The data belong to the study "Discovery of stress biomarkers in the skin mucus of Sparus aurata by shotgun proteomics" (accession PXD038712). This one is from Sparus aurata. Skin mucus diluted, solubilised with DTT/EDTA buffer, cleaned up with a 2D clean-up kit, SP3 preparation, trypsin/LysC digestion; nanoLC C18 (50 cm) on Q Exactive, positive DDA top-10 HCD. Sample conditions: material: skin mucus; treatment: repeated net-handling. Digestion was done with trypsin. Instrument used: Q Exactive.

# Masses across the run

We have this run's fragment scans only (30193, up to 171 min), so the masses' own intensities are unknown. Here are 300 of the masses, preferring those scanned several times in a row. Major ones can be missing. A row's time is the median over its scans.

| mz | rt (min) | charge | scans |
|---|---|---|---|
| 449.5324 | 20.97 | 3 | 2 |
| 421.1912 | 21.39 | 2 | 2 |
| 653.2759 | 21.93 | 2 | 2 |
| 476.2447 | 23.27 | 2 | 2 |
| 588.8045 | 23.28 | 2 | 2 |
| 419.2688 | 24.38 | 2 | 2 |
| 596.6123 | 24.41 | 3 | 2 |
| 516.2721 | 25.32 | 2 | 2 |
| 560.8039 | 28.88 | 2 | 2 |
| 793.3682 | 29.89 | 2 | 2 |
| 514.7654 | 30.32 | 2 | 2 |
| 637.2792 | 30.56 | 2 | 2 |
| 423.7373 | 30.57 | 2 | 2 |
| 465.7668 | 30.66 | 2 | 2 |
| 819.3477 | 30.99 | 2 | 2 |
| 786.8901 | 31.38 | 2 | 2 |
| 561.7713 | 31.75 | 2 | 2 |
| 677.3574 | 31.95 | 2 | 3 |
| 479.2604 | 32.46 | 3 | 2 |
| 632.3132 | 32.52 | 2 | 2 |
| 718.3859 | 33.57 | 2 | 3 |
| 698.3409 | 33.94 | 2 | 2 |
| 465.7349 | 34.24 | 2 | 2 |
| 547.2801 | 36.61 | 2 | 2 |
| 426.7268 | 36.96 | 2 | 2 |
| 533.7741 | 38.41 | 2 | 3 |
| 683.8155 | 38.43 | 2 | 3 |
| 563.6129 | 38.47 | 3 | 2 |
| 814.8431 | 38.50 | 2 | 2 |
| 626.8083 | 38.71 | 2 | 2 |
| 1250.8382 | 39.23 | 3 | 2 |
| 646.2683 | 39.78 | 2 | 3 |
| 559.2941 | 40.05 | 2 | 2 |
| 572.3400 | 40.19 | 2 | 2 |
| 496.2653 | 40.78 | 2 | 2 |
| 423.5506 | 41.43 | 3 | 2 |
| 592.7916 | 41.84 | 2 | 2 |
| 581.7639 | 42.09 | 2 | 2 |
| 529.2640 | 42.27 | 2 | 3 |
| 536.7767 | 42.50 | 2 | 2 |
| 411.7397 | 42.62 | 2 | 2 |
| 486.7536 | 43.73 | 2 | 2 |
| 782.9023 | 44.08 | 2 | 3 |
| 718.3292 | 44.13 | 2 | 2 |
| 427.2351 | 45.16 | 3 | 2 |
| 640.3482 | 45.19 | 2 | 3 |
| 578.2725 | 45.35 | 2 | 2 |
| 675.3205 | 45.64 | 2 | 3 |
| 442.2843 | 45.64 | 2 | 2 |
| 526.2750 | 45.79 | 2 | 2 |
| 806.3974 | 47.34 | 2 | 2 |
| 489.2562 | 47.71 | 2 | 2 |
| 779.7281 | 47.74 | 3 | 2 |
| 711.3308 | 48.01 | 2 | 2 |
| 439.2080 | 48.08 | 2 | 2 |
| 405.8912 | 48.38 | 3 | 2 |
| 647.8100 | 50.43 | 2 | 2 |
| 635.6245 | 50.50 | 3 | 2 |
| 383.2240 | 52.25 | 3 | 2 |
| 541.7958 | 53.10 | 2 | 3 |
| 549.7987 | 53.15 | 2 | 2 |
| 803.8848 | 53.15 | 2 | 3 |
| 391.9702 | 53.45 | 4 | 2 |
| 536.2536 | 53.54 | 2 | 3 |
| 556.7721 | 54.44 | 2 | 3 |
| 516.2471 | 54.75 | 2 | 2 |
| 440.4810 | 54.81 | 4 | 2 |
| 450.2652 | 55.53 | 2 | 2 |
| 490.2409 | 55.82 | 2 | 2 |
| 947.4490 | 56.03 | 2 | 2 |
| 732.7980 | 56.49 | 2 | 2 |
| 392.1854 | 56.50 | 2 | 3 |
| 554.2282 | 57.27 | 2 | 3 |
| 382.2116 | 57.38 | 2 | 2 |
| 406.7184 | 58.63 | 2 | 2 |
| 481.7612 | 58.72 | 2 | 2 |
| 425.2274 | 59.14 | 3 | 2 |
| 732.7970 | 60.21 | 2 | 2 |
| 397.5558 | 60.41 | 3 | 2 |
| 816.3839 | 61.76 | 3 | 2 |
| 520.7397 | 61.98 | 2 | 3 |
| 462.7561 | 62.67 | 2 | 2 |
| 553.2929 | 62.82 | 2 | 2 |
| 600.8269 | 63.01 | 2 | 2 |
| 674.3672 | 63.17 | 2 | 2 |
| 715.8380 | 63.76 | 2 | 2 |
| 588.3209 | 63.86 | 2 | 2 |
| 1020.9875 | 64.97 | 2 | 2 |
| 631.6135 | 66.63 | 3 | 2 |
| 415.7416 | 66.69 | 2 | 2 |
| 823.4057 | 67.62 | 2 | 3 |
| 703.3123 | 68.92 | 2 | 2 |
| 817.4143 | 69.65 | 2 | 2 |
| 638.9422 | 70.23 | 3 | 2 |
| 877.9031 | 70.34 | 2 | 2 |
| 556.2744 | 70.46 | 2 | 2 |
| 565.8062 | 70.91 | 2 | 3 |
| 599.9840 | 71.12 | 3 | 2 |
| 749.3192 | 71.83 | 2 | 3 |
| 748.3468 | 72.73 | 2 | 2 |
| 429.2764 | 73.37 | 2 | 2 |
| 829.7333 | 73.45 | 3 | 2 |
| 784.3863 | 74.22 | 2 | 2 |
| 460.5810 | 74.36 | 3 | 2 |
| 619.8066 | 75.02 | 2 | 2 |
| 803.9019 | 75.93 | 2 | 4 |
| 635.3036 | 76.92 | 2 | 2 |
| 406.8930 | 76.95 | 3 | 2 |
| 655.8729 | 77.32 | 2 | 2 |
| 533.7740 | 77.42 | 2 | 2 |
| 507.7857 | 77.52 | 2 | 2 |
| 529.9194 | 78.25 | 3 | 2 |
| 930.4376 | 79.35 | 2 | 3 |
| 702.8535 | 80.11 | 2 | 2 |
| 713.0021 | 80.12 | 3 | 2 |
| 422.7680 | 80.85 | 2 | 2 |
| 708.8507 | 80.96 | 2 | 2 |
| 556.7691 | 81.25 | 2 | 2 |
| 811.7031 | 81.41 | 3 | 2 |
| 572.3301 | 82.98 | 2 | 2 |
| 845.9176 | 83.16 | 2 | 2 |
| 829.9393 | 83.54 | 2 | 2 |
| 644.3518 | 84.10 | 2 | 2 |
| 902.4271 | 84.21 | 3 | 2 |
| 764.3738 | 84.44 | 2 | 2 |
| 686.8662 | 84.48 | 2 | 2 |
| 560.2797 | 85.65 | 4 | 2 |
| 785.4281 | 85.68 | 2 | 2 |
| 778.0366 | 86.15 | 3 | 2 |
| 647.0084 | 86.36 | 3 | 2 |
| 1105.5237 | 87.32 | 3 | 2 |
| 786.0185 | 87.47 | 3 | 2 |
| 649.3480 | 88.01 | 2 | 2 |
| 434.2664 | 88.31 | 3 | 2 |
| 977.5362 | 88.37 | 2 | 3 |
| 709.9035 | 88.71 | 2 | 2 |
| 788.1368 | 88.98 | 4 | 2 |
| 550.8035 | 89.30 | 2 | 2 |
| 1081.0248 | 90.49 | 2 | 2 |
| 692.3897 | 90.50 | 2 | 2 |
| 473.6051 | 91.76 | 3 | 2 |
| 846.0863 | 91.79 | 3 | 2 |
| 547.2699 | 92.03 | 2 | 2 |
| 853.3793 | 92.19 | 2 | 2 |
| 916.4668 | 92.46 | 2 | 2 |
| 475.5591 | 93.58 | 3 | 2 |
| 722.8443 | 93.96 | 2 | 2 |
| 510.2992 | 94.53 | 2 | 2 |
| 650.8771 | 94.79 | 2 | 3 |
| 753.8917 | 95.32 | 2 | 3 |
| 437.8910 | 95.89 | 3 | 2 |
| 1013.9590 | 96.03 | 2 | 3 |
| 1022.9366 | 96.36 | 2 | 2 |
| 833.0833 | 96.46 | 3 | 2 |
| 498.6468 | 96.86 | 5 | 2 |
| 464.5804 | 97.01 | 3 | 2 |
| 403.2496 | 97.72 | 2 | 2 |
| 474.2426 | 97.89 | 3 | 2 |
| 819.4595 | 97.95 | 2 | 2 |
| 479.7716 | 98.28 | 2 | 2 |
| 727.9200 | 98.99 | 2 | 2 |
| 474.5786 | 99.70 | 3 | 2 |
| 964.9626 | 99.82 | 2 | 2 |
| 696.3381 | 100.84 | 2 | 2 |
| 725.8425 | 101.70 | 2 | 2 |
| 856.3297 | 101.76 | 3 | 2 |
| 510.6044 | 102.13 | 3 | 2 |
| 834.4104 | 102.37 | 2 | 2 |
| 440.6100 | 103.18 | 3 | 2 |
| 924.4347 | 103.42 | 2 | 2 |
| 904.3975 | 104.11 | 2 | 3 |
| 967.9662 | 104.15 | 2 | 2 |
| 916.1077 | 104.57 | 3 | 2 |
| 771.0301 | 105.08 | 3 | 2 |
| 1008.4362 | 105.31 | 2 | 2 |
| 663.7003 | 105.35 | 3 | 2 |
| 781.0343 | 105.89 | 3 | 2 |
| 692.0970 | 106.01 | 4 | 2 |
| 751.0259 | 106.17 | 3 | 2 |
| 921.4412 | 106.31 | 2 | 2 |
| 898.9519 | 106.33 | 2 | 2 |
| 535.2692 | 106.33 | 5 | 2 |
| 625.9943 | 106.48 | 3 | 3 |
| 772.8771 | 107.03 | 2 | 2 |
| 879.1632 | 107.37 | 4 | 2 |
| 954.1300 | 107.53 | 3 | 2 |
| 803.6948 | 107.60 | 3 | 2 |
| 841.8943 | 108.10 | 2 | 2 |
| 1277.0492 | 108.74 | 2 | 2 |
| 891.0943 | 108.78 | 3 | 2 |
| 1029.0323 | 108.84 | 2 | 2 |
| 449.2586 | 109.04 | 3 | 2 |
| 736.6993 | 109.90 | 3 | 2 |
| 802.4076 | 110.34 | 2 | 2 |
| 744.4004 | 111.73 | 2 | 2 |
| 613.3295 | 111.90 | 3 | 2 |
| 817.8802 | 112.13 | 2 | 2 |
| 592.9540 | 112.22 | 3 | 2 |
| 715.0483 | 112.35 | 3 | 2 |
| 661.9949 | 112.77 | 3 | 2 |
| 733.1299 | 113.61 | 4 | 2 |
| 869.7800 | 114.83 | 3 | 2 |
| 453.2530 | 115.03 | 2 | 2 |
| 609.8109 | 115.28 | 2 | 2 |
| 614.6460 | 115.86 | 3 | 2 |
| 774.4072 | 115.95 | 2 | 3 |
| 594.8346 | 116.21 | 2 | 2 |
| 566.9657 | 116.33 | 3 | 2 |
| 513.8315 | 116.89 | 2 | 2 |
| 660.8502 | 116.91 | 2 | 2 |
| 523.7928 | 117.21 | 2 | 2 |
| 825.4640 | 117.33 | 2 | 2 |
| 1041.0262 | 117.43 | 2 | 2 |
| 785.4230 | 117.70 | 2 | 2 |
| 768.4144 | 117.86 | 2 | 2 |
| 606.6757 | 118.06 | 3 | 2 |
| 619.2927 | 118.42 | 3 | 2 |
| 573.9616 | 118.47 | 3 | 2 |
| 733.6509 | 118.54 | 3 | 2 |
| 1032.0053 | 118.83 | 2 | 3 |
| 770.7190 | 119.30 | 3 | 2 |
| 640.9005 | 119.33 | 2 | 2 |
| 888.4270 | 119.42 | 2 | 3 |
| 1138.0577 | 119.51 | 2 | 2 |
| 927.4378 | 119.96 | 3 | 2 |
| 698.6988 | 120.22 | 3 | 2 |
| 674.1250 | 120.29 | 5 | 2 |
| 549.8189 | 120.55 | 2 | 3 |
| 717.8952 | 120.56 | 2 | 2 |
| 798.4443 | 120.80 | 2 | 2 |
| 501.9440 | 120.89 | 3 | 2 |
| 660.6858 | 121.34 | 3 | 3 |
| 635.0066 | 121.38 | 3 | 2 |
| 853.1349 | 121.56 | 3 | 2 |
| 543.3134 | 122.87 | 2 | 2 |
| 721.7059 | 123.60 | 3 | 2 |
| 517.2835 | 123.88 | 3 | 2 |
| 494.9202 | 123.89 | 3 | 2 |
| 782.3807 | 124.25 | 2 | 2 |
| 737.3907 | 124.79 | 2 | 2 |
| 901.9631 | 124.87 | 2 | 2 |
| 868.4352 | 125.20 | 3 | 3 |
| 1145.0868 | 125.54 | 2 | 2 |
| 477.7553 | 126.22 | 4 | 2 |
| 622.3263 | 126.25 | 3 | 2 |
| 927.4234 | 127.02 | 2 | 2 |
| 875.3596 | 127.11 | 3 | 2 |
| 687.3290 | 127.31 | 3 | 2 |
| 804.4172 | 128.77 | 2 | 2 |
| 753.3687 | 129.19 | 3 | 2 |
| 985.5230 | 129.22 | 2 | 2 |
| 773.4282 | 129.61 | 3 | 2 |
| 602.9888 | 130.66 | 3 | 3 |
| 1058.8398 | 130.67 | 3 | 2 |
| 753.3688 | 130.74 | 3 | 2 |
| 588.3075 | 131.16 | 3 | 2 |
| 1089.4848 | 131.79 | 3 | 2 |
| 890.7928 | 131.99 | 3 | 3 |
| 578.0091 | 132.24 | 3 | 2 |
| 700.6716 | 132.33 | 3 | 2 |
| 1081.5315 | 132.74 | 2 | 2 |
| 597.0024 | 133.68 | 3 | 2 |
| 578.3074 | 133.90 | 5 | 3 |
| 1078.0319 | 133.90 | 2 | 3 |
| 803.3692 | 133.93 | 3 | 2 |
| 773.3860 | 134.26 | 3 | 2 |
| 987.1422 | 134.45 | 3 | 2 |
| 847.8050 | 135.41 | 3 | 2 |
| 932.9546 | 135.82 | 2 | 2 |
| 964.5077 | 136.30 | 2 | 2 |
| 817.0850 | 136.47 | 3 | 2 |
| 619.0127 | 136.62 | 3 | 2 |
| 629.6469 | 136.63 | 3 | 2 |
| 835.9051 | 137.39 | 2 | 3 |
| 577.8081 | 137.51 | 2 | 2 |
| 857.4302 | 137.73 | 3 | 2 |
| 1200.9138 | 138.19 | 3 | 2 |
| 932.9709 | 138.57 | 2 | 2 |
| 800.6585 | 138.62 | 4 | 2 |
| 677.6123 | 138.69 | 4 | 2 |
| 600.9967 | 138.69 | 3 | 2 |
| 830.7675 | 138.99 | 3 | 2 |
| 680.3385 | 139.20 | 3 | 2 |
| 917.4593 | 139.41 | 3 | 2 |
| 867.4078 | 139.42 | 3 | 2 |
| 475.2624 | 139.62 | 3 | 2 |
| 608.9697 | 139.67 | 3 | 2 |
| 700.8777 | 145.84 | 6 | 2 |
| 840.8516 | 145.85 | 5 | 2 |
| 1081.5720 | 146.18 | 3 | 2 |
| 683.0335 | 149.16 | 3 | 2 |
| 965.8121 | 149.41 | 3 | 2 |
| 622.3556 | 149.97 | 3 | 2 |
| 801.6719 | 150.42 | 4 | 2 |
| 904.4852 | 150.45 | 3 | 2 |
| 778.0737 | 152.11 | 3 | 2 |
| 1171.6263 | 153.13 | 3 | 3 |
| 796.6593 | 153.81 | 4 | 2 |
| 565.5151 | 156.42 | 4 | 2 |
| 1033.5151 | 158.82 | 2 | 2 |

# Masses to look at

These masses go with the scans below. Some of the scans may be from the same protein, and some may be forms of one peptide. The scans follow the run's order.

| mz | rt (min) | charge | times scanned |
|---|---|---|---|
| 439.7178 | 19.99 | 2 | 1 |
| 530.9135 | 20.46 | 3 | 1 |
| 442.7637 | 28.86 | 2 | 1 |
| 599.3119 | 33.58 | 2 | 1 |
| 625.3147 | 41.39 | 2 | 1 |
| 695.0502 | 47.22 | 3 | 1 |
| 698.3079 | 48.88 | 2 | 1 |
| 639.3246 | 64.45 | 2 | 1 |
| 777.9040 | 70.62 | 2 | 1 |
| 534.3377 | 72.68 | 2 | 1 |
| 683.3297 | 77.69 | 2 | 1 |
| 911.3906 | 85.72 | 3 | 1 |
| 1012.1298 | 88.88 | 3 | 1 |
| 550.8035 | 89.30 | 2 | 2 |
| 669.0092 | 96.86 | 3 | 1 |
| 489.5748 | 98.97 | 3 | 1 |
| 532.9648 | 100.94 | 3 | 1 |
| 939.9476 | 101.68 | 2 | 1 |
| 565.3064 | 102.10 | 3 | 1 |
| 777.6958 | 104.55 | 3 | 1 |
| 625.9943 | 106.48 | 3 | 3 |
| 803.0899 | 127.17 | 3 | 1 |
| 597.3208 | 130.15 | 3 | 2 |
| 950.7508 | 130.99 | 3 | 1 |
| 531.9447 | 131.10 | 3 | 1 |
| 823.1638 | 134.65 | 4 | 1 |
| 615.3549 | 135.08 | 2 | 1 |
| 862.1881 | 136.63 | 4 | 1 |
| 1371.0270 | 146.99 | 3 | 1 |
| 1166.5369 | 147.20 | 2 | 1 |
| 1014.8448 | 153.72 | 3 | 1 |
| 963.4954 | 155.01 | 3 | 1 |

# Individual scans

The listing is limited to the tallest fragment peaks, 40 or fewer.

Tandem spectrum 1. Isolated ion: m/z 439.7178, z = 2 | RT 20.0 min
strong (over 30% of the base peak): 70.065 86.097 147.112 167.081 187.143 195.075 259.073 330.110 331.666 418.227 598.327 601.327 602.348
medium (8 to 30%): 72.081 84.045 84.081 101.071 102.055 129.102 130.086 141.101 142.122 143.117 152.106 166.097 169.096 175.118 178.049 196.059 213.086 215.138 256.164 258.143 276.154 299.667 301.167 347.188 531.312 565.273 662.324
Proposed peptide: EM[Oxidation]ALAAEK [0.99]
Protein: 3-hydroxyisobutyrate dehydrogenase (hibadha, A0A671Y5D6)
Explained peaks: Imm-L/I (86.097) | b(2)-H2O (259.073) | b(3)-H2O (330.110) | y(4) (418.227) | y(6) (602.348) | y(1) (147.112) | y(1)-H2O (129.102) | y(3) (347.188) | y(5) (531.312) | y(2) (276.154) | a(1) (102.055) | y(1)-NH3 (130.086) | Imm-K-NH3 (84.081) | Imm-E-H2O (84.045) | int ALA (256.164) | b(2)-CH4SO (213.086) | y(2)-H2O (258.143)

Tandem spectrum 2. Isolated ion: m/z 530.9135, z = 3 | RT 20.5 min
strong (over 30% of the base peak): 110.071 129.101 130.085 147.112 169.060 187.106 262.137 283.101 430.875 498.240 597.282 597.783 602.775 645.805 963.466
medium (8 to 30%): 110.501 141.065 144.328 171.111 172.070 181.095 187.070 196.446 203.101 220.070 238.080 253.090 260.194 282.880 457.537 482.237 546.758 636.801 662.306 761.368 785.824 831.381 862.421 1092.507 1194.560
Proposed peptide: EGNPTETTVERDDK [0.99]
Protein: Serrate RNA effector molecule homolog (Arabidopsis) (SRRT, A0A671W934)
Explained peaks: y(11)++ (645.805) | y(2) (262.137) | y(1) (147.112) | b(3)-H2O (283.101) | y(1)-H2O (129.101) | y(1)-NH3 (130.085) | b(2)-H2O (169.060) | y(11)+++ (430.875) | y(10)++ isotope (597.783) | y(10)++ (597.282) | y(8) (963.466) | y(9) (1092.507) | y(7) (862.421) | y(5) (662.306) | int TT (203.101) | y(9)++ (546.758) | y(8)++ (482.237) | b(2) (187.070) | y(11)-H2O++ (636.801) | y(6) (761.368) | int GN (172.070)

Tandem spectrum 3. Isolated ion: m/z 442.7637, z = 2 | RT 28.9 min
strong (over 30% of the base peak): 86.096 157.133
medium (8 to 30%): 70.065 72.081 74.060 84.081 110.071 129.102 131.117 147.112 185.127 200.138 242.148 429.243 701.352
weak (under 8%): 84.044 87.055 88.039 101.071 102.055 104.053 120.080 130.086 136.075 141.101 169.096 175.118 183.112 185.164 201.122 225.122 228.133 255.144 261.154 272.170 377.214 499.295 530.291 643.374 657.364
Proposed peptide: IQLTPANK [0.99]
Protein: non-specific serine/threonine protein kinase (zmp:0000000881, A0A671Y3S1)
Explained peaks: Imm-L/I (86.096) | Imm-P (70.065) | y(4) (429.243) | Imm-K-NH3 (84.081) | y(1)-H2O (129.102) | b(2) (242.148) | Imm-T (74.060) | y(1) (147.112) | Imm-Q-NH3 (84.044) | int PA-CO (141.101) | Imm-N (87.055) | y(1)-NH3 (130.086) | b(2)-NH3 (225.122) | y(6) (643.374) | int PA (169.096) | y(2) (261.154) | y(7)-H2O++ (377.214) | Imm-Q (101.071) | y(5) (530.291)

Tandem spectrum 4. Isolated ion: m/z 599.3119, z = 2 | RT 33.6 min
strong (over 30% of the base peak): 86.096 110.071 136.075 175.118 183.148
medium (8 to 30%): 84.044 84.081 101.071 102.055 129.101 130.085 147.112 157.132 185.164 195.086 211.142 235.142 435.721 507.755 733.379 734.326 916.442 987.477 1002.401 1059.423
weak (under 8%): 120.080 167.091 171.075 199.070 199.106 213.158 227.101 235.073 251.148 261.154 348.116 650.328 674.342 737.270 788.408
Proposed peptide: PLANQIQEER [0.75]
Protein: Replication factor C subunit 4 (RFC4, A0A671UTS6), if the peptide is right
Explained peaks: Imm-L/I (86.096) | y(1) (175.118) | a(2) (183.148) | y(8) (987.477) | b(2) (211.142) | Imm-E (102.055) | Imm-E-H2O (84.044) | y(7) (916.442) | Imm-Q (101.071) | y(5) (674.342)

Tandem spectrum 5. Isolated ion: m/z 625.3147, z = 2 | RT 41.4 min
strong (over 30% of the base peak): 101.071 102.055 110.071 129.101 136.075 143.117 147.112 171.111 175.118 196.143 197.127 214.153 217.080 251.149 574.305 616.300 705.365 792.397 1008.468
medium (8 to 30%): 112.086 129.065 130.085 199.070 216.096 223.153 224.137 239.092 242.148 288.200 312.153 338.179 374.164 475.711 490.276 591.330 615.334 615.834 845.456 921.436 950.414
Proposed peptide: QLSESSQAMLR [0.99]
Protein: Tubulin-specific chaperone D (TBCD, A0A671Z015)
Explained peaks: y(1) (175.118) | y(9) (1008.468) | a(1) (101.071) | precursor-H2O++ (616.300) | y(7) (792.397) | a(2) (214.153) | Imm-E (102.055) | y(6) (705.365) | int SE (217.080) | b(2) (242.148) | y(8) (921.436) | int SQ (216.096) | b(2)-H2O (224.137) | int SE-H2O (199.070) | int SSQA (374.164) | b(3)-NH3 (312.153) | y(4) (490.276) | Imm-R-NH3 (112.086) | y(2) (288.200)

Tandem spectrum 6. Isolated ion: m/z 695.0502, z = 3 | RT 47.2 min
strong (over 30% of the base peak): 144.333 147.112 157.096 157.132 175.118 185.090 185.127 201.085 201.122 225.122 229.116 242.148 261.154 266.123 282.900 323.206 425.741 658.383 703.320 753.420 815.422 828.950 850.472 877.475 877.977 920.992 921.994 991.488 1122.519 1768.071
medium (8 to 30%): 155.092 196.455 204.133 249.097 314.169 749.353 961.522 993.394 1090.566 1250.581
Proposed peptide: none found

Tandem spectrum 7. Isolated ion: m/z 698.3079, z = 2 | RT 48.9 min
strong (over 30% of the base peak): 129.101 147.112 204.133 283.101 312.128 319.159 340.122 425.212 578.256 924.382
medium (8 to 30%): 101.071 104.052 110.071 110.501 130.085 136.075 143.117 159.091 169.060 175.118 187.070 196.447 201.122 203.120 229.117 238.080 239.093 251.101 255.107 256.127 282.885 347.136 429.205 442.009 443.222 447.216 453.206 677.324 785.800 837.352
Proposed peptide: unknown

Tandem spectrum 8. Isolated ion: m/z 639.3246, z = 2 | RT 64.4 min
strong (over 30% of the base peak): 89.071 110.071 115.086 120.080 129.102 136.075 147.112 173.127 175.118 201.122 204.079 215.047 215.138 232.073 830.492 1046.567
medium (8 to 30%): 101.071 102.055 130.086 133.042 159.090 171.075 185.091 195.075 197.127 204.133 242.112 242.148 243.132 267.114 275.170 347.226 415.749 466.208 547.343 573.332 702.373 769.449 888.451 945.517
Proposed peptide: AC[Carbamidomethyl]TDPSVSLSLK [0.99]
Protein: a variant or close relative of E3 ubiquitin-protein ligase TRIM39-like (LOC115586077, A0A671UEK1)
Explained peaks: y(8) (830.492) | b(2) (232.073) | y(1) (147.112) | y(1)-H2O (129.102) | y(10) (1046.567) | a(2) (204.079) | y(1)-NH3 (130.086) | y(8)++ (415.749) | y(9) (945.517) | y(5) (547.343) | y(3) (347.226) | Imm-C(cam) (133.042)

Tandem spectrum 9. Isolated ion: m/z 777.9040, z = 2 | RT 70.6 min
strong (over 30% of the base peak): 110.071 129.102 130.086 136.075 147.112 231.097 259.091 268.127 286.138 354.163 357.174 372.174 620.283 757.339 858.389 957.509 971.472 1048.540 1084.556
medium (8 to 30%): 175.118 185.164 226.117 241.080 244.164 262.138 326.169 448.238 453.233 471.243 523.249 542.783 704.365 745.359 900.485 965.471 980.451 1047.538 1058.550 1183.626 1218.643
Proposed peptide: EELVLLTHGDSVDK [0.99]
Protein: GMP synthase [glutamine-hydrolyzing] (GMPS, A0A671YAN0)
Explained peaks: b(2) (259.091) | b(3) (372.174) | y(10) (1084.556) | y(8) (858.389) | y(9) (971.472) | y(1) (147.112) | y(1)-H2O (129.102) | Imm-H (110.071) | y(7) (757.339) | y(6) (620.283) | b(3)-H2O (354.163) | a(2) (231.097) | y(1)-NH3 (130.086) | b(4) (471.243) | y(2) (262.138) | y(11) (1183.626) | y(4) (448.238) | y(10)++ (542.783) | b(2)-H2O (241.080) | b(4)-H2O (453.233)

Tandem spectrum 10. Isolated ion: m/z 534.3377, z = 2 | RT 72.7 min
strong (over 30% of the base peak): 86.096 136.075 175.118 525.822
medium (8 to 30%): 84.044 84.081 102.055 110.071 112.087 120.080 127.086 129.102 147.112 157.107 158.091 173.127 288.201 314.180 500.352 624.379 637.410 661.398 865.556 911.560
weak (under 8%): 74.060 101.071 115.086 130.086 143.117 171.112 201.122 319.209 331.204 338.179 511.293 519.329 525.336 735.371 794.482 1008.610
Proposed peptide: RGSPLLIGVR [0.99]
Protein: glutamine--fructose-6-phosphate transaminase (isomerizing) (GFPT2, A0A671WFI5)
Explained peaks: Imm-L/I (86.096) | precursor-NH3++ (525.822) | y(1) (175.118) | b(6) (624.379) | y(1)-H2O (157.107) | y(1)-NH3 (158.091) | Imm-R-NH3 (112.087) | y(3)-NH3 (314.180) | y(9) (911.560) | b(8) (794.482) | int IG (171.112) | int IG-CO (143.117) | y(3) (331.204) | b(5) (511.293)

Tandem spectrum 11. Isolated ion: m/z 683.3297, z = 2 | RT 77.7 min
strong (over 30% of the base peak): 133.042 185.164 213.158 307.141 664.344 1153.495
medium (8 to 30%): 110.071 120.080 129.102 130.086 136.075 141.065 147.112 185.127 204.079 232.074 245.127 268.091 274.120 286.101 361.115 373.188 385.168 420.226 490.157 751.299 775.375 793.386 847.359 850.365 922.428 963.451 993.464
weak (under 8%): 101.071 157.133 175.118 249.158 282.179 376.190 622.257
Proposed peptide: VIC[Carbamidomethyl]AEEPFIC[Carbamidomethyl]K [0.99]
Protein: GMP synthase [glutamine-hydrolyzing] (GMPS, A0A671YAN0)
Explained peaks: a(2) (185.164) | y(5) (664.344) | Imm-C(cam) (133.042) | y(2) (307.141) | y(9) (1153.495) | b(2) (213.158) | y(8) (993.464) | int C[Carbamidomethyl]A-CO (204.079) | y(7) (922.428) | y(1) (147.112) | int C[Carbamidomethyl]A (232.074) | int C[Carbamidomethyl]AE (361.115) | y(3) (420.226) | y(1)-H2O (129.102) | b(3) (373.188) | y(6) (793.386) | y(6)-H2O (775.375) | int C[Carbamidomethyl]AEE (490.157) | Imm-F (120.080) | y(1)-NH3 (130.086) | int PF (245.127) | int IC[Carbamidomethyl] (274.120)

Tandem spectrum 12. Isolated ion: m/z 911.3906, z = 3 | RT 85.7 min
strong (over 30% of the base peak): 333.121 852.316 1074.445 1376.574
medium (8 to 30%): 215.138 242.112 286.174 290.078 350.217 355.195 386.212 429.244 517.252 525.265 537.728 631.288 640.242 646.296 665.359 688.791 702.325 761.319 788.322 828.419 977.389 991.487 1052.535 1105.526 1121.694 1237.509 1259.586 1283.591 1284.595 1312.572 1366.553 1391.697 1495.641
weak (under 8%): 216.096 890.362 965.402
Proposed peptide: IVHSIDYYNTC[Carbamidomethyl]EYPSEDEMPNR [0.99]
Protein: Serrate RNA effector molecule homolog (Arabidopsis) (SRRT, A0A671W934)
Explained peaks: y(9) (1074.445) | y(9)++ (537.728) | y(3) (386.212) | b(7) (828.419) | y(10) (1237.509) | y(8) (977.389) | y(5) (646.296) | y(4) (517.252) | b(8) (991.487) | b(12) (1495.641) | y(6) (761.319) | b(9) (1105.526) | b(6) (665.359) | b(3) (350.217) | int C[Carbamidomethyl]E (290.078) | y(11) (1366.553) | y(7) (890.362) | int NT (216.096)

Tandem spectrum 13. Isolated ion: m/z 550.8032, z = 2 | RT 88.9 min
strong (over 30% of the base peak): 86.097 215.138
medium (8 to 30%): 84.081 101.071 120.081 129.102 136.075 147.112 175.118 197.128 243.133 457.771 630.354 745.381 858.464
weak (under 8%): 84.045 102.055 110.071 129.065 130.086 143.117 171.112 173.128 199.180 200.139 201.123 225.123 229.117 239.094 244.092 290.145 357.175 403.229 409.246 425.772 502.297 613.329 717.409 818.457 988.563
Proposed peptide: EIIDQVLDR [0.99]
Protein: a variant or close relative of Tubulin alpha chain (LOC115577038, A0A671YW87)
Explained peaks: Imm-L/I (86.097) | a(2) (215.138) | y(6) (745.381) | y(7) (858.464) | y(1) (175.118) | b(2) (243.133) | Imm-Q (101.071) | y(5) (630.354) | Imm-E-H2O (84.045) | y(3) (403.229) | y(4) (502.297) | a(1) (102.055) | int ID (229.117) | int DQ (244.092) | int IDQ (357.175) | int ID-CO (201.123) | b(2)-H2O (225.123) | y(2) (290.145) | y(5)-NH3 (613.329)

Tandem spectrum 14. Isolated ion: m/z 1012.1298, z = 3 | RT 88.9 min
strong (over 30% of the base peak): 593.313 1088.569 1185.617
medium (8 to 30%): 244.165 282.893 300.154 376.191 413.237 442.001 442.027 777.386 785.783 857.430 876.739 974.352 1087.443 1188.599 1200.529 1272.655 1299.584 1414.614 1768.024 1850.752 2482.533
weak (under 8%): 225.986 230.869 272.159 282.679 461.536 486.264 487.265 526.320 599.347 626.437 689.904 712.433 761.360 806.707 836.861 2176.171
Proposed peptide: AMSEDTHSDLIVDC[Carbamidomethyl]STSPPTLSNTVSNR [0.90]
Protein: Chromosome 17 open reading frame 75 (C17orf75, A0A671X414)
Explained peaks: y(11)++ (593.313) | y(11) (1185.617) | y(10) (1088.569) | b(11) (1200.529) | b(10) (1087.443) | b(12) (1299.584) | y(12) (1272.655) | y(3) (376.191) | b(9) (974.352) | b(13) (1414.614) | y(7) (777.386) | y(9)-H2O++ (487.265)

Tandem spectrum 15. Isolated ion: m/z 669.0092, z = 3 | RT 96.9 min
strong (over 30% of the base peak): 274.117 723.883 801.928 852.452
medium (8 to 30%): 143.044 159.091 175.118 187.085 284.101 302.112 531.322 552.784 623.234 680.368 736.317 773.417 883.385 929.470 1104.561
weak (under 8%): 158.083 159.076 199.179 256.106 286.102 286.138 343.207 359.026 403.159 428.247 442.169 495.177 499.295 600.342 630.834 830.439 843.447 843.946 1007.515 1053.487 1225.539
Proposed peptide: DWTGVSVRPPSYEGTVVR [0.99]
Protein: E3 ubiquitin-protein ligase TRIM39-like (LOC115586077, A0A671UEK1)
Explained peaks: y(16)++ (852.452) | y(15)++ (801.928) | y(13)++ (723.883) | a(2) (274.117) | b(2) (302.112) | y(10) (1104.561) | y(14)++ (773.417) | b(2)-H2O (284.101) | y(1) (175.118) | y(12)++ (680.368) | y(10)++ (552.784) | Imm-W (159.091) | y(5) (531.322) | y(11)++ (630.834) | b(4)-H2O (442.169) | b(3) (403.159) | y(16)-NH3++ (843.946) | y(16)-H2O++ (843.447) | int SVR (343.207) | int TG (159.076) | y(9) (1007.515)

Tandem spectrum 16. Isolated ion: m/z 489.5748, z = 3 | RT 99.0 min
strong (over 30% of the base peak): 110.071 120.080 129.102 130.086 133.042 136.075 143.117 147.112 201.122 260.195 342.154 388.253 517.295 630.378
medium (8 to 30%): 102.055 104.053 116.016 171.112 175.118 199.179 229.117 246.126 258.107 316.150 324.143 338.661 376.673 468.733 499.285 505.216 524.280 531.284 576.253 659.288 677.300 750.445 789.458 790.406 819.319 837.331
Proposed peptide: GFHYATC[Carbamidomethyl]LEGALK [0.99]
Protein: glutamine--fructose-6-phosphate transaminase (isomerizing) (GFPT2, A0A671WFI5)
Explained peaks: Imm-F (120.080) | y(1)-H2O (129.102) | y(1) (147.112) | y(4) (388.253) | y(5) (517.295) | Imm-H (110.071) | Imm-Y (136.075) | Imm-C(cam) (133.042) | y(6) (630.378) | y(1)-NH3 (130.086) | b(3) (342.154) | y(2) (260.195) | int EGA (258.107) | y(5)-H2O (499.285) | Imm-E (102.055) | b(5) (576.253) | b(6)-H2O (659.288) | b(6) (677.300) | b(4) (505.216) | y(7) (790.406) | b(3)-H2O (324.143) | b(7) (837.331) | b(7)-H2O (819.319)

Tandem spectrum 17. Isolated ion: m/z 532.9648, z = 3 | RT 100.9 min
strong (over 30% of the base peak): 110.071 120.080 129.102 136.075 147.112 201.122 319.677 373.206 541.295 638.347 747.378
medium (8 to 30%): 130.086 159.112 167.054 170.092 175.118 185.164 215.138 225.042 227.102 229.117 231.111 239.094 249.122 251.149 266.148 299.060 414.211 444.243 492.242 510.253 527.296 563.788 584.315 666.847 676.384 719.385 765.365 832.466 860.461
Proposed peptide: YLHIGYIVPPAPEK [0.99]
Protein: Sorting nexin-2 (SNX2, A0A671UT52)
Explained peaks: y(6) (638.347) | Imm-H (110.071) | y(3) (373.206) | b(6) (747.378) | Imm-Y (136.075) | y(1)-H2O (129.102) | y(5) (541.295) | y(6)++ (319.677) | y(1) (147.112) | b(7) (860.461) | b(3) (414.211) | y(1)-NH3 (130.086) | b(5) (584.315) | int LH (251.149) | int PPA (266.148) | a(6) (719.385) | int PE (227.102) | int PPAPE (492.242) | y(4) (444.243) | a(7) (832.466) | b(4) (527.296)

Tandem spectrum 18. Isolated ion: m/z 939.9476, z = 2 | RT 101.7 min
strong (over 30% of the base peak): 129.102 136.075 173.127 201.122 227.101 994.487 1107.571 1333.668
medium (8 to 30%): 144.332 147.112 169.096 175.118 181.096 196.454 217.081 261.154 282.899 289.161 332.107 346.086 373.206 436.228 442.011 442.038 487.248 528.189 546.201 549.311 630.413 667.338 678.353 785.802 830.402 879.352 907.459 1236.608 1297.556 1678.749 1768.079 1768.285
Proposed peptide: VTDDDPELSTQELFNR [0.90]
Protein: Cytidine and dCMP deaminase domain-containing protein 1 (cdadc1, A0A671VBP5)
Explained peaks: y(11) (1333.668) | y(8) (994.487) | y(9) (1107.571) | int PE (227.101) | a(2) (173.127) | b(2) (201.122) | y(7) (907.459) | int TD (217.081) | y(3) (436.228) | y(5) (678.353) | y(4) (549.311) | b(5)-H2O (528.189) | y(14) (1678.749) | y(1) (175.118) | b(5) (546.201) | int TDD (332.107) | y(11)++ (667.338) | int DDD (346.086) | y(10) (1236.608) | y(2) (289.161)

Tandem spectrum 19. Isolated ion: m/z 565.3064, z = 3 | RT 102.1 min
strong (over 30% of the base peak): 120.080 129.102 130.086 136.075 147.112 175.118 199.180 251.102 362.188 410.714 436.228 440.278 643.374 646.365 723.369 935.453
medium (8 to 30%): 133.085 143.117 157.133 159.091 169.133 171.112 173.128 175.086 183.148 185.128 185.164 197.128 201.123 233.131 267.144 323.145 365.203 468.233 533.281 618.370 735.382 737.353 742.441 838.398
Proposed peptide: RAHLMNPMVPGLTGAK via the M+1 peak [0.90]
Protein: Tyrosine--tRNA ligase (YARS1, A0A671U9T9)
Explained peaks: y(7) (643.374) | y(1)-H2O (129.102) | b(6)++ (362.188) | b(7)++ (410.714) | y(1) (147.112) | b(6) (723.369) | y(1)-NH3 (130.086) | y(2)-NH3 (201.123) | b(3) (365.203) | y(8) (742.441)

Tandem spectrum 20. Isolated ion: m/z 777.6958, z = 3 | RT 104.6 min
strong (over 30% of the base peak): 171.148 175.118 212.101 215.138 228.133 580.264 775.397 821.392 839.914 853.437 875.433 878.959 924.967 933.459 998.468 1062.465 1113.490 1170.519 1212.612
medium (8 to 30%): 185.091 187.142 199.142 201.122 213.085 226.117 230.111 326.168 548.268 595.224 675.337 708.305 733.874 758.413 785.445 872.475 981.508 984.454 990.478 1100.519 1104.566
Proposed peptide: MGYNC[Carbamidomethyl]GVSIHPEIDGLQGEVR [0.90]
Protein: Nuclear factor kappa B subunit 1 (NFKB1, A0A671UFB7)
Explained peaks: y(11) (1212.612) | y(14)++ (775.397) | y(16)++ (853.437) | y(17)++ (933.459) | y(1) (175.118) | y(18)++ (990.478) | y(12)++ (675.337) | y(20)++ (1100.519) | y(7) (758.413)

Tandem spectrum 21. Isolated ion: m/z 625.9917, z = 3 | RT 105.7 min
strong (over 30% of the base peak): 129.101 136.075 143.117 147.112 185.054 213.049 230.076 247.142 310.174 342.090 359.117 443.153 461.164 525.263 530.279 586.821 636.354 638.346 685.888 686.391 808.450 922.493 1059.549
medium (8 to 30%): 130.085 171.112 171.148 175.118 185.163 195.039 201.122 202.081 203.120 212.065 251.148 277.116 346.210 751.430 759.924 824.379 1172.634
Proposed peptide: DNEFVVIHNGIITNYK [0.99]
Protein: glutamine--fructose-6-phosphate transaminase (isomerizing) (GFPT2, A0A671WFI5)
Explained peaks: y(9)++ (530.279) | b(2) (230.076) | Imm-Y (136.075) | y(8) (922.493) | y(9) (1059.549) | y(1) (147.112) | y(1)-H2O (129.101) | b(3) (359.117) | b(2)-NH3 (213.049) | int GI-CO (143.117) | b(3)-NH3 (342.090) | y(11)++ (636.354) | y(7) (808.450) | y(12)++ isotope (686.391) | y(12)++ (685.888) | y(4) (525.263) | y(5) (638.346) | int FV (247.142) | y(2) (310.174) | y(10)++ (586.821) | int GI (171.112) | b(2)-H2O (212.065) | a(2) (202.081) | y(1)-NH3 (130.085) | int EF (277.116) | int IH (251.148) | int FVV (346.210) | y(6) (751.430) | y(10) (1172.634)

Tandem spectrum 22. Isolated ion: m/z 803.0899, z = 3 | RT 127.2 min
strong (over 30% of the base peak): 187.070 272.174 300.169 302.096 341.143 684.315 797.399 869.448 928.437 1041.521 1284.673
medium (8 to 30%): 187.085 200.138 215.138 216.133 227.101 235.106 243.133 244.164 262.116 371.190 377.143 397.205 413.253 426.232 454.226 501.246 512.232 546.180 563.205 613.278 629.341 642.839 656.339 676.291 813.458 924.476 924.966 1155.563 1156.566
Proposed peptide: LWIEQPENIPTC[Carbamidomethyl]LALKPC[Carbamidomethyl]PK [0.90]
Protein: peptidyl-tRNA hydrolase (PTRHD1, A0A671V449)
Explained peaks: y(11) (1284.673) | b(2) (300.169) | int PEN (341.143) | y(15)++ (869.448) | a(2) (272.174) | y(4) (501.246) | int NIPT (426.232) | int PENI (454.226) | int IEQ (371.190) | y(11)++ (642.839) | y(16)-NH3++ (924.966) | y(16)-H2O++ (924.476) | y(5) (629.341) | y(2) (244.164) | int PTC[Carbamidomethyl]LAL (656.339) | y(7) (813.458) | b(3) (413.253)
Probable second peptide in the scan: DADFNIMLATDSYK/2 at m/z 802.37, with b(2) (187.070) | b(3) (302.096) | y(3) (397.205) | y(4) (512.232) | b(5) (563.205) | y(5) (613.278) | b(6) (676.291) | y(6) (684.315) | y(7) (797.399) | y(8) (928.437) | y(9) (1041.521) | y(10) (1155.563)

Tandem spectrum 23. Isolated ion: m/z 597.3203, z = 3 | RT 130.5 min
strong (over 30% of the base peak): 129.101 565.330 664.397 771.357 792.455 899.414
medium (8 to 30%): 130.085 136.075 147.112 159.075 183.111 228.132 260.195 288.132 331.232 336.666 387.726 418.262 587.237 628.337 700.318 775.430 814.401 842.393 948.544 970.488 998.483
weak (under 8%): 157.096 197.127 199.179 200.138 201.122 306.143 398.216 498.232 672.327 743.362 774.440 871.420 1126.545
Proposed peptide: DADREIAAGVQVFSALK [0.99]
Protein: E3 ubiquitin-protein ligase TRIM39-like (LOC115586077, A0A671UEK1)
Explained peaks: b(9) (899.414) | y(6) (664.397) | y(7) (792.455) | y(5) (565.330) | y(1)-H2O (129.101) | b(7) (771.357) | y(7)-NH3 (775.430) | y(1) (147.112) | b(10) (998.483) | y(4) (418.262) | b(8) (842.393) | b(6) (700.318) | y(7)-H2O++ (387.726) | a(10) (970.488) | b(5) (587.237) | int VQ (228.132) | y(1)-NH3 (130.085) | y(9) (948.544) | y(2) (260.195) | y(3) (331.232) | int FSA-H2O (288.132) | a(8) (814.401) | a(2) (159.075) | a(6) (672.327) | a(9) (871.420) | a(7) (743.362) | int GV (157.096) | int VQ-CO (200.138) | y(7)-H2O (774.440) | b(11) (1126.545) | y(4)-NH3++ (201.122) | int FSA (306.143)

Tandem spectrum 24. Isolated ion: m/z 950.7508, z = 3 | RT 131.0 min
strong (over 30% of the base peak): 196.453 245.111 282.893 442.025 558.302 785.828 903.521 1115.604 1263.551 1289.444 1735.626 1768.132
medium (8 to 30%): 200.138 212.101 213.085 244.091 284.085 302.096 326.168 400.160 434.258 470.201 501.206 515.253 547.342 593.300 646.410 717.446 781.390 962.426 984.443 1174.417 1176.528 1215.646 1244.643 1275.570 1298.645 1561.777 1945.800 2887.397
Proposed peptide: DGEGGEEDTHFDPGYEPDWAVISTVK [0.90]
Protein: TBC1 domain family member 15 (TBC1D17, A0A671XIJ7)
Explained peaks: y(10) (1115.604) | b(12) (1289.444) | y(8) (903.521) | b(16) (1735.626) | y(10)++ (558.302) | y(5) (547.342) | int DP (213.085) | y(6) (646.410) | y(7) (717.446) | b(11) (1174.417) | b(3) (302.096) | y(4) (434.258) | int DTHF (501.206) | int PDWA (470.201) | y(14) (1561.777) | b(3)-H2O (284.085) | y(11) (1244.643) | y(14)++ (781.390) | int HFD (400.160) | int GEG (244.091)

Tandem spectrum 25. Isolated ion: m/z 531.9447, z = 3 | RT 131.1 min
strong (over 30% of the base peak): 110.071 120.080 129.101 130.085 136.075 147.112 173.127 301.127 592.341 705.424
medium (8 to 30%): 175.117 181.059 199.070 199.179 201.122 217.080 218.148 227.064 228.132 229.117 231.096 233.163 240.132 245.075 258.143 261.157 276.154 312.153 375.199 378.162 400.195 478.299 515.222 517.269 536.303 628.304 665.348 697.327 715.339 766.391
Proposed peptide: YHVDLSLTEFIEK [0.99]
Protein: Lysine--tRNA ligase (KARS1, A0A671XL88)
Explained peaks: Imm-F (120.080) | y(1)-H2O (129.101) | Imm-H (110.071) | y(1) (147.112) | y(1)-NH3 (130.085) | b(2) (301.127) | int LS-CO (173.127) | Imm-Y (136.075) | int LS (201.122) | y(6) (766.391) | b(6)-H2O (697.327) | y(2)-H2O (258.143) | y(4) (536.303) | int TE (231.096) | y(2) (276.154) | b(4) (515.222) | b(6) (715.339) | int FI-CO (233.163) | y(5) (665.348) | b(3) (400.195) | int TEF (378.162) | int DL (229.117) | int FI (261.157) | b(5) (628.304)

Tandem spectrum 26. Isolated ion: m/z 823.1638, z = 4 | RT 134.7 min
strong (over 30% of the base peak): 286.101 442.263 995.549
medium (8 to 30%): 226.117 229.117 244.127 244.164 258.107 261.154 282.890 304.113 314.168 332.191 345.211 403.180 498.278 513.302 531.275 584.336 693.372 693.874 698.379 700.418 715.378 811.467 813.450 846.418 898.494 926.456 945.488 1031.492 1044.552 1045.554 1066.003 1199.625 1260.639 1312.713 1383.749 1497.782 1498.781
Proposed peptide: SSEVEQLSQSEDHLHLLQSFPSLNAAPPTK [0.90]
Protein: E3 ubiquitin-protein ligase TRIM39-like (LOC115586077, A0A671UEK1)
Explained peaks: y(4) (442.263) | y(10) (995.549) | b(3)-H2O (286.101) | b(3) (304.113) | y(7) (698.379) | y(10)++ (498.278) | y(5) (513.302) | b(19)-NH3++ (1066.003) | y(9) (898.494) | int EV (229.117) | b(4) (403.180) | y(8) (811.467) | int EQ (258.107) | y(6) (584.336) | y(3) (345.211)

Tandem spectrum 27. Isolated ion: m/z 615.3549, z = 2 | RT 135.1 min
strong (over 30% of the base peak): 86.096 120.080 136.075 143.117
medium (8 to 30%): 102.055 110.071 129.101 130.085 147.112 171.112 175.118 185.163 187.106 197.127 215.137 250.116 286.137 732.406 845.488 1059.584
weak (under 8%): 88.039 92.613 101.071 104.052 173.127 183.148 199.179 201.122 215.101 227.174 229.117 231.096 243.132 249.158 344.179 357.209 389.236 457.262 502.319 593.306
Proposed peptide: AVDVITELLEK [0.99]
Protein: Secernin 3 (SCRN3, A0A671YHA2)
Explained peaks: Imm-L/I (86.096) | a(2) (143.117) | b(3) (286.137) | b(2) (171.112) | y(1)-H2O (129.101) | y(1) (147.112) | y(7) (845.488) | y(6) (732.406) | y(9) (1059.584) | int IT (215.137) | Imm-E (102.055) | y(1)-NH3 (130.085) | int VD-CO (187.106) | int IT-H2O (197.127) | int EL (243.132) | int LL-CO (199.179) | int ITE (344.179) | y(3) (389.236) | int VD (215.101) | int TE (231.096) | Imm-D (88.039) | int ITEL (457.262) | int LL (227.174) | y(4) (502.319)

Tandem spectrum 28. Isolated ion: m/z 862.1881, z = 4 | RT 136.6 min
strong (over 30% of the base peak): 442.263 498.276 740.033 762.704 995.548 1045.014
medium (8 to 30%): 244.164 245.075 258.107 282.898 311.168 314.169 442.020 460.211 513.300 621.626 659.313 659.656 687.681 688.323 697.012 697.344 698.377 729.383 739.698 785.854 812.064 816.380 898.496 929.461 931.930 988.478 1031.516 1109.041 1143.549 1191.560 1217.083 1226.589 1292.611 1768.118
Relative to scan 26, this peptide measures about 156.10 Da heavier. Shared peaks include that scan's y(4), y(5), y(7), y(9), y(10) and y(10)++. Moved by the same mass: scan 26's b(3) to 460.211 (b(4) here).
Proposed peptide: RSSEVEQLSQSEDHLHLLQSFPSLNAAPPTK [0.90]
Protein: E3 ubiquitin-protein ligase TRIM39-like (LOC115586077, A0A671UEK1)
Explained peaks: y(4) (442.263) | y(10) (995.548) | y(10)++ (498.276) | b(18)++ (1045.014) | b(16)++ (931.930) | b(7) (816.380) | b(20)-H2O++ (1143.549) | b(18)+++ isotope (697.344) | y(9) (898.496) | b(4) (460.211) | b(17)+++ (659.313) | y(7) (698.377) | b(6) (688.323) | b(16)+++ (621.626) | b(17)++ (988.478) | b(8) (929.461) | int EQ (258.107) | b(21)-H2O++ (1217.083) | b(19)++ (1109.041) | b(18)+++ (697.012) | y(5) (513.300) | b(19)+++ (739.698) | int ED (245.075)

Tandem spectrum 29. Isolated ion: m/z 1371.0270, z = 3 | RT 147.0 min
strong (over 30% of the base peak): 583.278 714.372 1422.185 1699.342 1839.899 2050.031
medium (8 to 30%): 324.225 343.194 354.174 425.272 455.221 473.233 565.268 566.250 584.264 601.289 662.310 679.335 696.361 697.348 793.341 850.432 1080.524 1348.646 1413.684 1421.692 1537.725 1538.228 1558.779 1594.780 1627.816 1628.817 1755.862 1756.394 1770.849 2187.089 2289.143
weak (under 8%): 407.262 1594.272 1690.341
Proposed peptide: NGSITQIPILTMPNDDITHPIPDLTGYITEGQVYIDR [0.60]; else NGSITQIPILTMPNDDITHPIPDLTGYITEGQIYVDR [0.30]
Protein: Vacuolar proton pump subunit B (atp6v1ba, A0A671UXZ1), if the peptide is right
Explained peaks (first sequence): y(30)++ (1699.342) | y(18) (2050.031) | y(25)++ isotope (1422.185) | b(6)-H2O (583.278) | y(16) (1839.899) | b(7) (714.372) | b(6) (601.289) | b(4)-H2O (354.174) | b(7)-H2O (696.361) | y(14) isotope (1628.817) | y(28)++ isotope (1594.780) | y(25)++ (1421.692) | y(7) (850.432) | y(14) (1627.816) | b(7)-NH3 (697.348) | b(5)-H2O (455.221) | int ITQ (343.194) | b(6)-NH3 (584.264) | b(5) (473.233) | y(12) (1413.684) | y(31)++ (1755.862) | int PILT (425.272) | int IPI (324.225) | y(9) (1080.524) | y(27)++ (1537.725) | y(19) (2187.089) | y(30)-H2O++ (1690.341) | y(28)++ (1594.272)

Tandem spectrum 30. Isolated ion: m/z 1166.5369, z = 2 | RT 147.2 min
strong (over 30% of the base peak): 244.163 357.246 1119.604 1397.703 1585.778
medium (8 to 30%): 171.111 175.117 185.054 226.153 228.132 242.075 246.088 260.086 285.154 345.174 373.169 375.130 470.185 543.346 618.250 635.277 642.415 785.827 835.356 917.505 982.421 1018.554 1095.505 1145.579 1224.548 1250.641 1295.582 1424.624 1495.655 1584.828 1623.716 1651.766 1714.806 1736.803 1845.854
Proposed peptide: DSGINMEGMFMTTGSMVSVIPK [0.99]
Protein: Secernin 3 (SCRN3, A0A671YHA2)
Explained peaks: y(2) (244.163) | y(11) (1119.604) | y(13) (1397.703) | y(15) (1585.778) | y(3) (357.246) | b(3)-H2O (242.075) | y(12) (1250.641) | b(3) (260.086) | y(5) (543.346) | a(4) (345.174) | y(10) (1018.554) | int NM (246.088) | int GI (171.111) | y(16) (1714.806) | b(6) (618.250) | b(2)-H2O (185.054) | b(5)-NH3 (470.185) | b(4) (373.169) | y(2)-H2O (226.153) | int GIN (285.154) | y(9) (917.505) | y(6) (642.415) | int NME (375.130) | y(17) (1845.854) | int IN (228.132)

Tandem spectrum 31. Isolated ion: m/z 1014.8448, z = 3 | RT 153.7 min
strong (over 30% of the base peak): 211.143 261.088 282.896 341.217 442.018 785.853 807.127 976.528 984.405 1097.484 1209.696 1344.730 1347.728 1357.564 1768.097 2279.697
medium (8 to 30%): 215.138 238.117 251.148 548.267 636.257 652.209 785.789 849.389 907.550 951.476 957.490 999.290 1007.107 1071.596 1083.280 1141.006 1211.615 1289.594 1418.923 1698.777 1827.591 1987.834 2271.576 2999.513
Proposed peptide: not identified

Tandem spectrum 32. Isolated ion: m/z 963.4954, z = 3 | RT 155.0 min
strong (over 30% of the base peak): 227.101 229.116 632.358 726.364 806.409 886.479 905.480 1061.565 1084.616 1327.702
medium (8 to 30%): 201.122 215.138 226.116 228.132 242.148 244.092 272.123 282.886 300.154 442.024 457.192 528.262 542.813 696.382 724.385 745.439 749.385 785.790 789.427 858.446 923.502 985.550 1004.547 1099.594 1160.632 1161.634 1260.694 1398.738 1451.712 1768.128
Proposed peptide: EAAMSSLMEVTLQVAGDAPEILSADLVK [0.60]
Protein: Tubulin-specific chaperone D (TBCD, A0A671Z015), if the peptide is right
Explained peaks: y(10) (1084.616) | y(13) (1327.702) | y(6) (632.358) | y(14) (1398.738) | y(10)++ (542.813) | int VAG (228.132) | y(7) (745.439) | int AGD (244.092) | b(3) (272.123) | int ADL (300.154)

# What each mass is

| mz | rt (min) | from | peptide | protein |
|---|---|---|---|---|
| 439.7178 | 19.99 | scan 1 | EM[Oxidation]ALAAEK | hibadha |
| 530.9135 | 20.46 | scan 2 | EGNPTETTVERDDK | SRRT |
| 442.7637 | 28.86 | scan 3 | IQLTPANK | non-specific serine/threonine protein kinase (A0A671Y3S1) |
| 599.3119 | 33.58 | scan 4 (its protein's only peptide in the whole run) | PLANQIQEER (uncertain) | RFC4, if the peptide is right (rests on one peptide) |
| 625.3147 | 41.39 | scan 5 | QLSESSQAMLR | TBCD |
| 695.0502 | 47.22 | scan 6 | unlabelled | - |
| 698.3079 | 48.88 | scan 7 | unlabelled | - |
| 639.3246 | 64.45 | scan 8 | AC[Carbamidomethyl]TDPSVSLSLK | a variant or close relative of E3 ubiquitin-protein ligase TRIM39-like (A0A671UEK1) |
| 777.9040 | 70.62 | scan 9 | EELVLLTHGDSVDK | GMPS |
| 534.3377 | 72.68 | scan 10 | RGSPLLIGVR | GFPT2 |
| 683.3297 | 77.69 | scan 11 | VIC[Carbamidomethyl]AEEPFIC[Carbamidomethyl]K | GMPS |
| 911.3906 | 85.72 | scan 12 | IVHSIDYYNTC[Carbamidomethyl]EYPSEDEMPNR | SRRT |
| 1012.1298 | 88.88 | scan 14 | AMSEDTHSDLIVDC[Carbamidomethyl]STSPPTLSNTVSNR | C17orf75 |
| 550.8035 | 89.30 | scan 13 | EIIDQVLDR | a variant or close relative of Tubulin alpha chain (A0A671YW87) |
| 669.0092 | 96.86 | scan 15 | DWTGVSVRPPSYEGTVVR | E3 ubiquitin-protein ligase TRIM39-like (A0A671UEK1) |
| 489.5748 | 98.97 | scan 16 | GFHYATC[Carbamidomethyl]LEGALK | GFPT2 |
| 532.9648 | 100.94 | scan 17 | YLHIGYIVPPAPEK | SNX2 |
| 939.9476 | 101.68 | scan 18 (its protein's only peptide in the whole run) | VTDDDPELSTQELFNR | cdadc1 (rests on one peptide) |
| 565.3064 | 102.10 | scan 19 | RAHLMNPMVPGLTGAK via the M+1 peak | YARS1 |
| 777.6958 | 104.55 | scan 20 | MGYNC[Carbamidomethyl]GVSIHPEIDGLQGEVR | NFKB1 |
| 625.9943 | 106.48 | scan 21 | DNEFVVIHNGIITNYK | GFPT2 |
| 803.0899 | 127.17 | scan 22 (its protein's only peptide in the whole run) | LWIEQPENIPTC[Carbamidomethyl]LALKPC[Carbamidomethyl]PK | PTRHD1 (rests on one peptide) |
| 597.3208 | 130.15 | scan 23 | DADREIAAGVQVFSALK | E3 ubiquitin-protein ligase TRIM39-like (A0A671UEK1) |
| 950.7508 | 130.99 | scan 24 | DGEGGEEDTHFDPGYEPDWAVISTVK | TBC1D17 |
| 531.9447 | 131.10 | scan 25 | YHVDLSLTEFIEK | KARS1 |
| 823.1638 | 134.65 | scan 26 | SSEVEQLSQSEDHLHLLQSFPSLNAAPPTK | E3 ubiquitin-protein ligase TRIM39-like (A0A671UEK1) |
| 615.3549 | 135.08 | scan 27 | AVDVITELLEK | SCRN3 |
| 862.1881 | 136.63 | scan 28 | RSSEVEQLSQSEDHLHLLQSFPSLNAAPPTK | E3 ubiquitin-protein ligase TRIM39-like (A0A671UEK1) |
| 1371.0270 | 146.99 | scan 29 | NGSITQIPILTMPNDDITHPIPDLTGYITEGQVYIDR (uncertain) | atp6v1ba, if the peptide is right |
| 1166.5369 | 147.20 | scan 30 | DSGINMEGMFMTTGSMVSVIPK | SCRN3 |
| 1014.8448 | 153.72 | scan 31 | unlabelled | - |
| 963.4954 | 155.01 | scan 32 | EAAMSSLMEVTLQVAGDAPEILSADLVK (uncertain) | TBCD, if the peptide is right |

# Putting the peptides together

- Scans 2 and 12: 2 peptides of Serrate RNA effector molecule homolog (Arabidopsis) (SRRT, A0A671W934). These scans cover residues 622-635 and 649-670 of its 895 residues.
- Scans 8, 15, 23, 26 and 28: 5 peptides of E3 ubiquitin-protein ligase TRIM39-like (LOC115586077, A0A671UEK1) or of its close relatives.
- Scans 9 and 11: 2 peptides of GMP synthase [glutamine-hydrolyzing] (GMPS, A0A671YAN0). These scans cover residues 143-156 and 444-454 of its 690 residues.
- Scans 10, 16 and 21: 3 peptides of glutamine--fructose-6-phosphate transaminase (isomerizing) (GFPT2, A0A671WFI5). These scans cover residues 115-130, 203-212 and 550-562 of its 685 residues.
- Scans 27 and 30: 2 peptides of Secernin 3 (SCRN3, A0A671YHA2). These scans cover residues 125-135 and 266-287 of its 418 residues.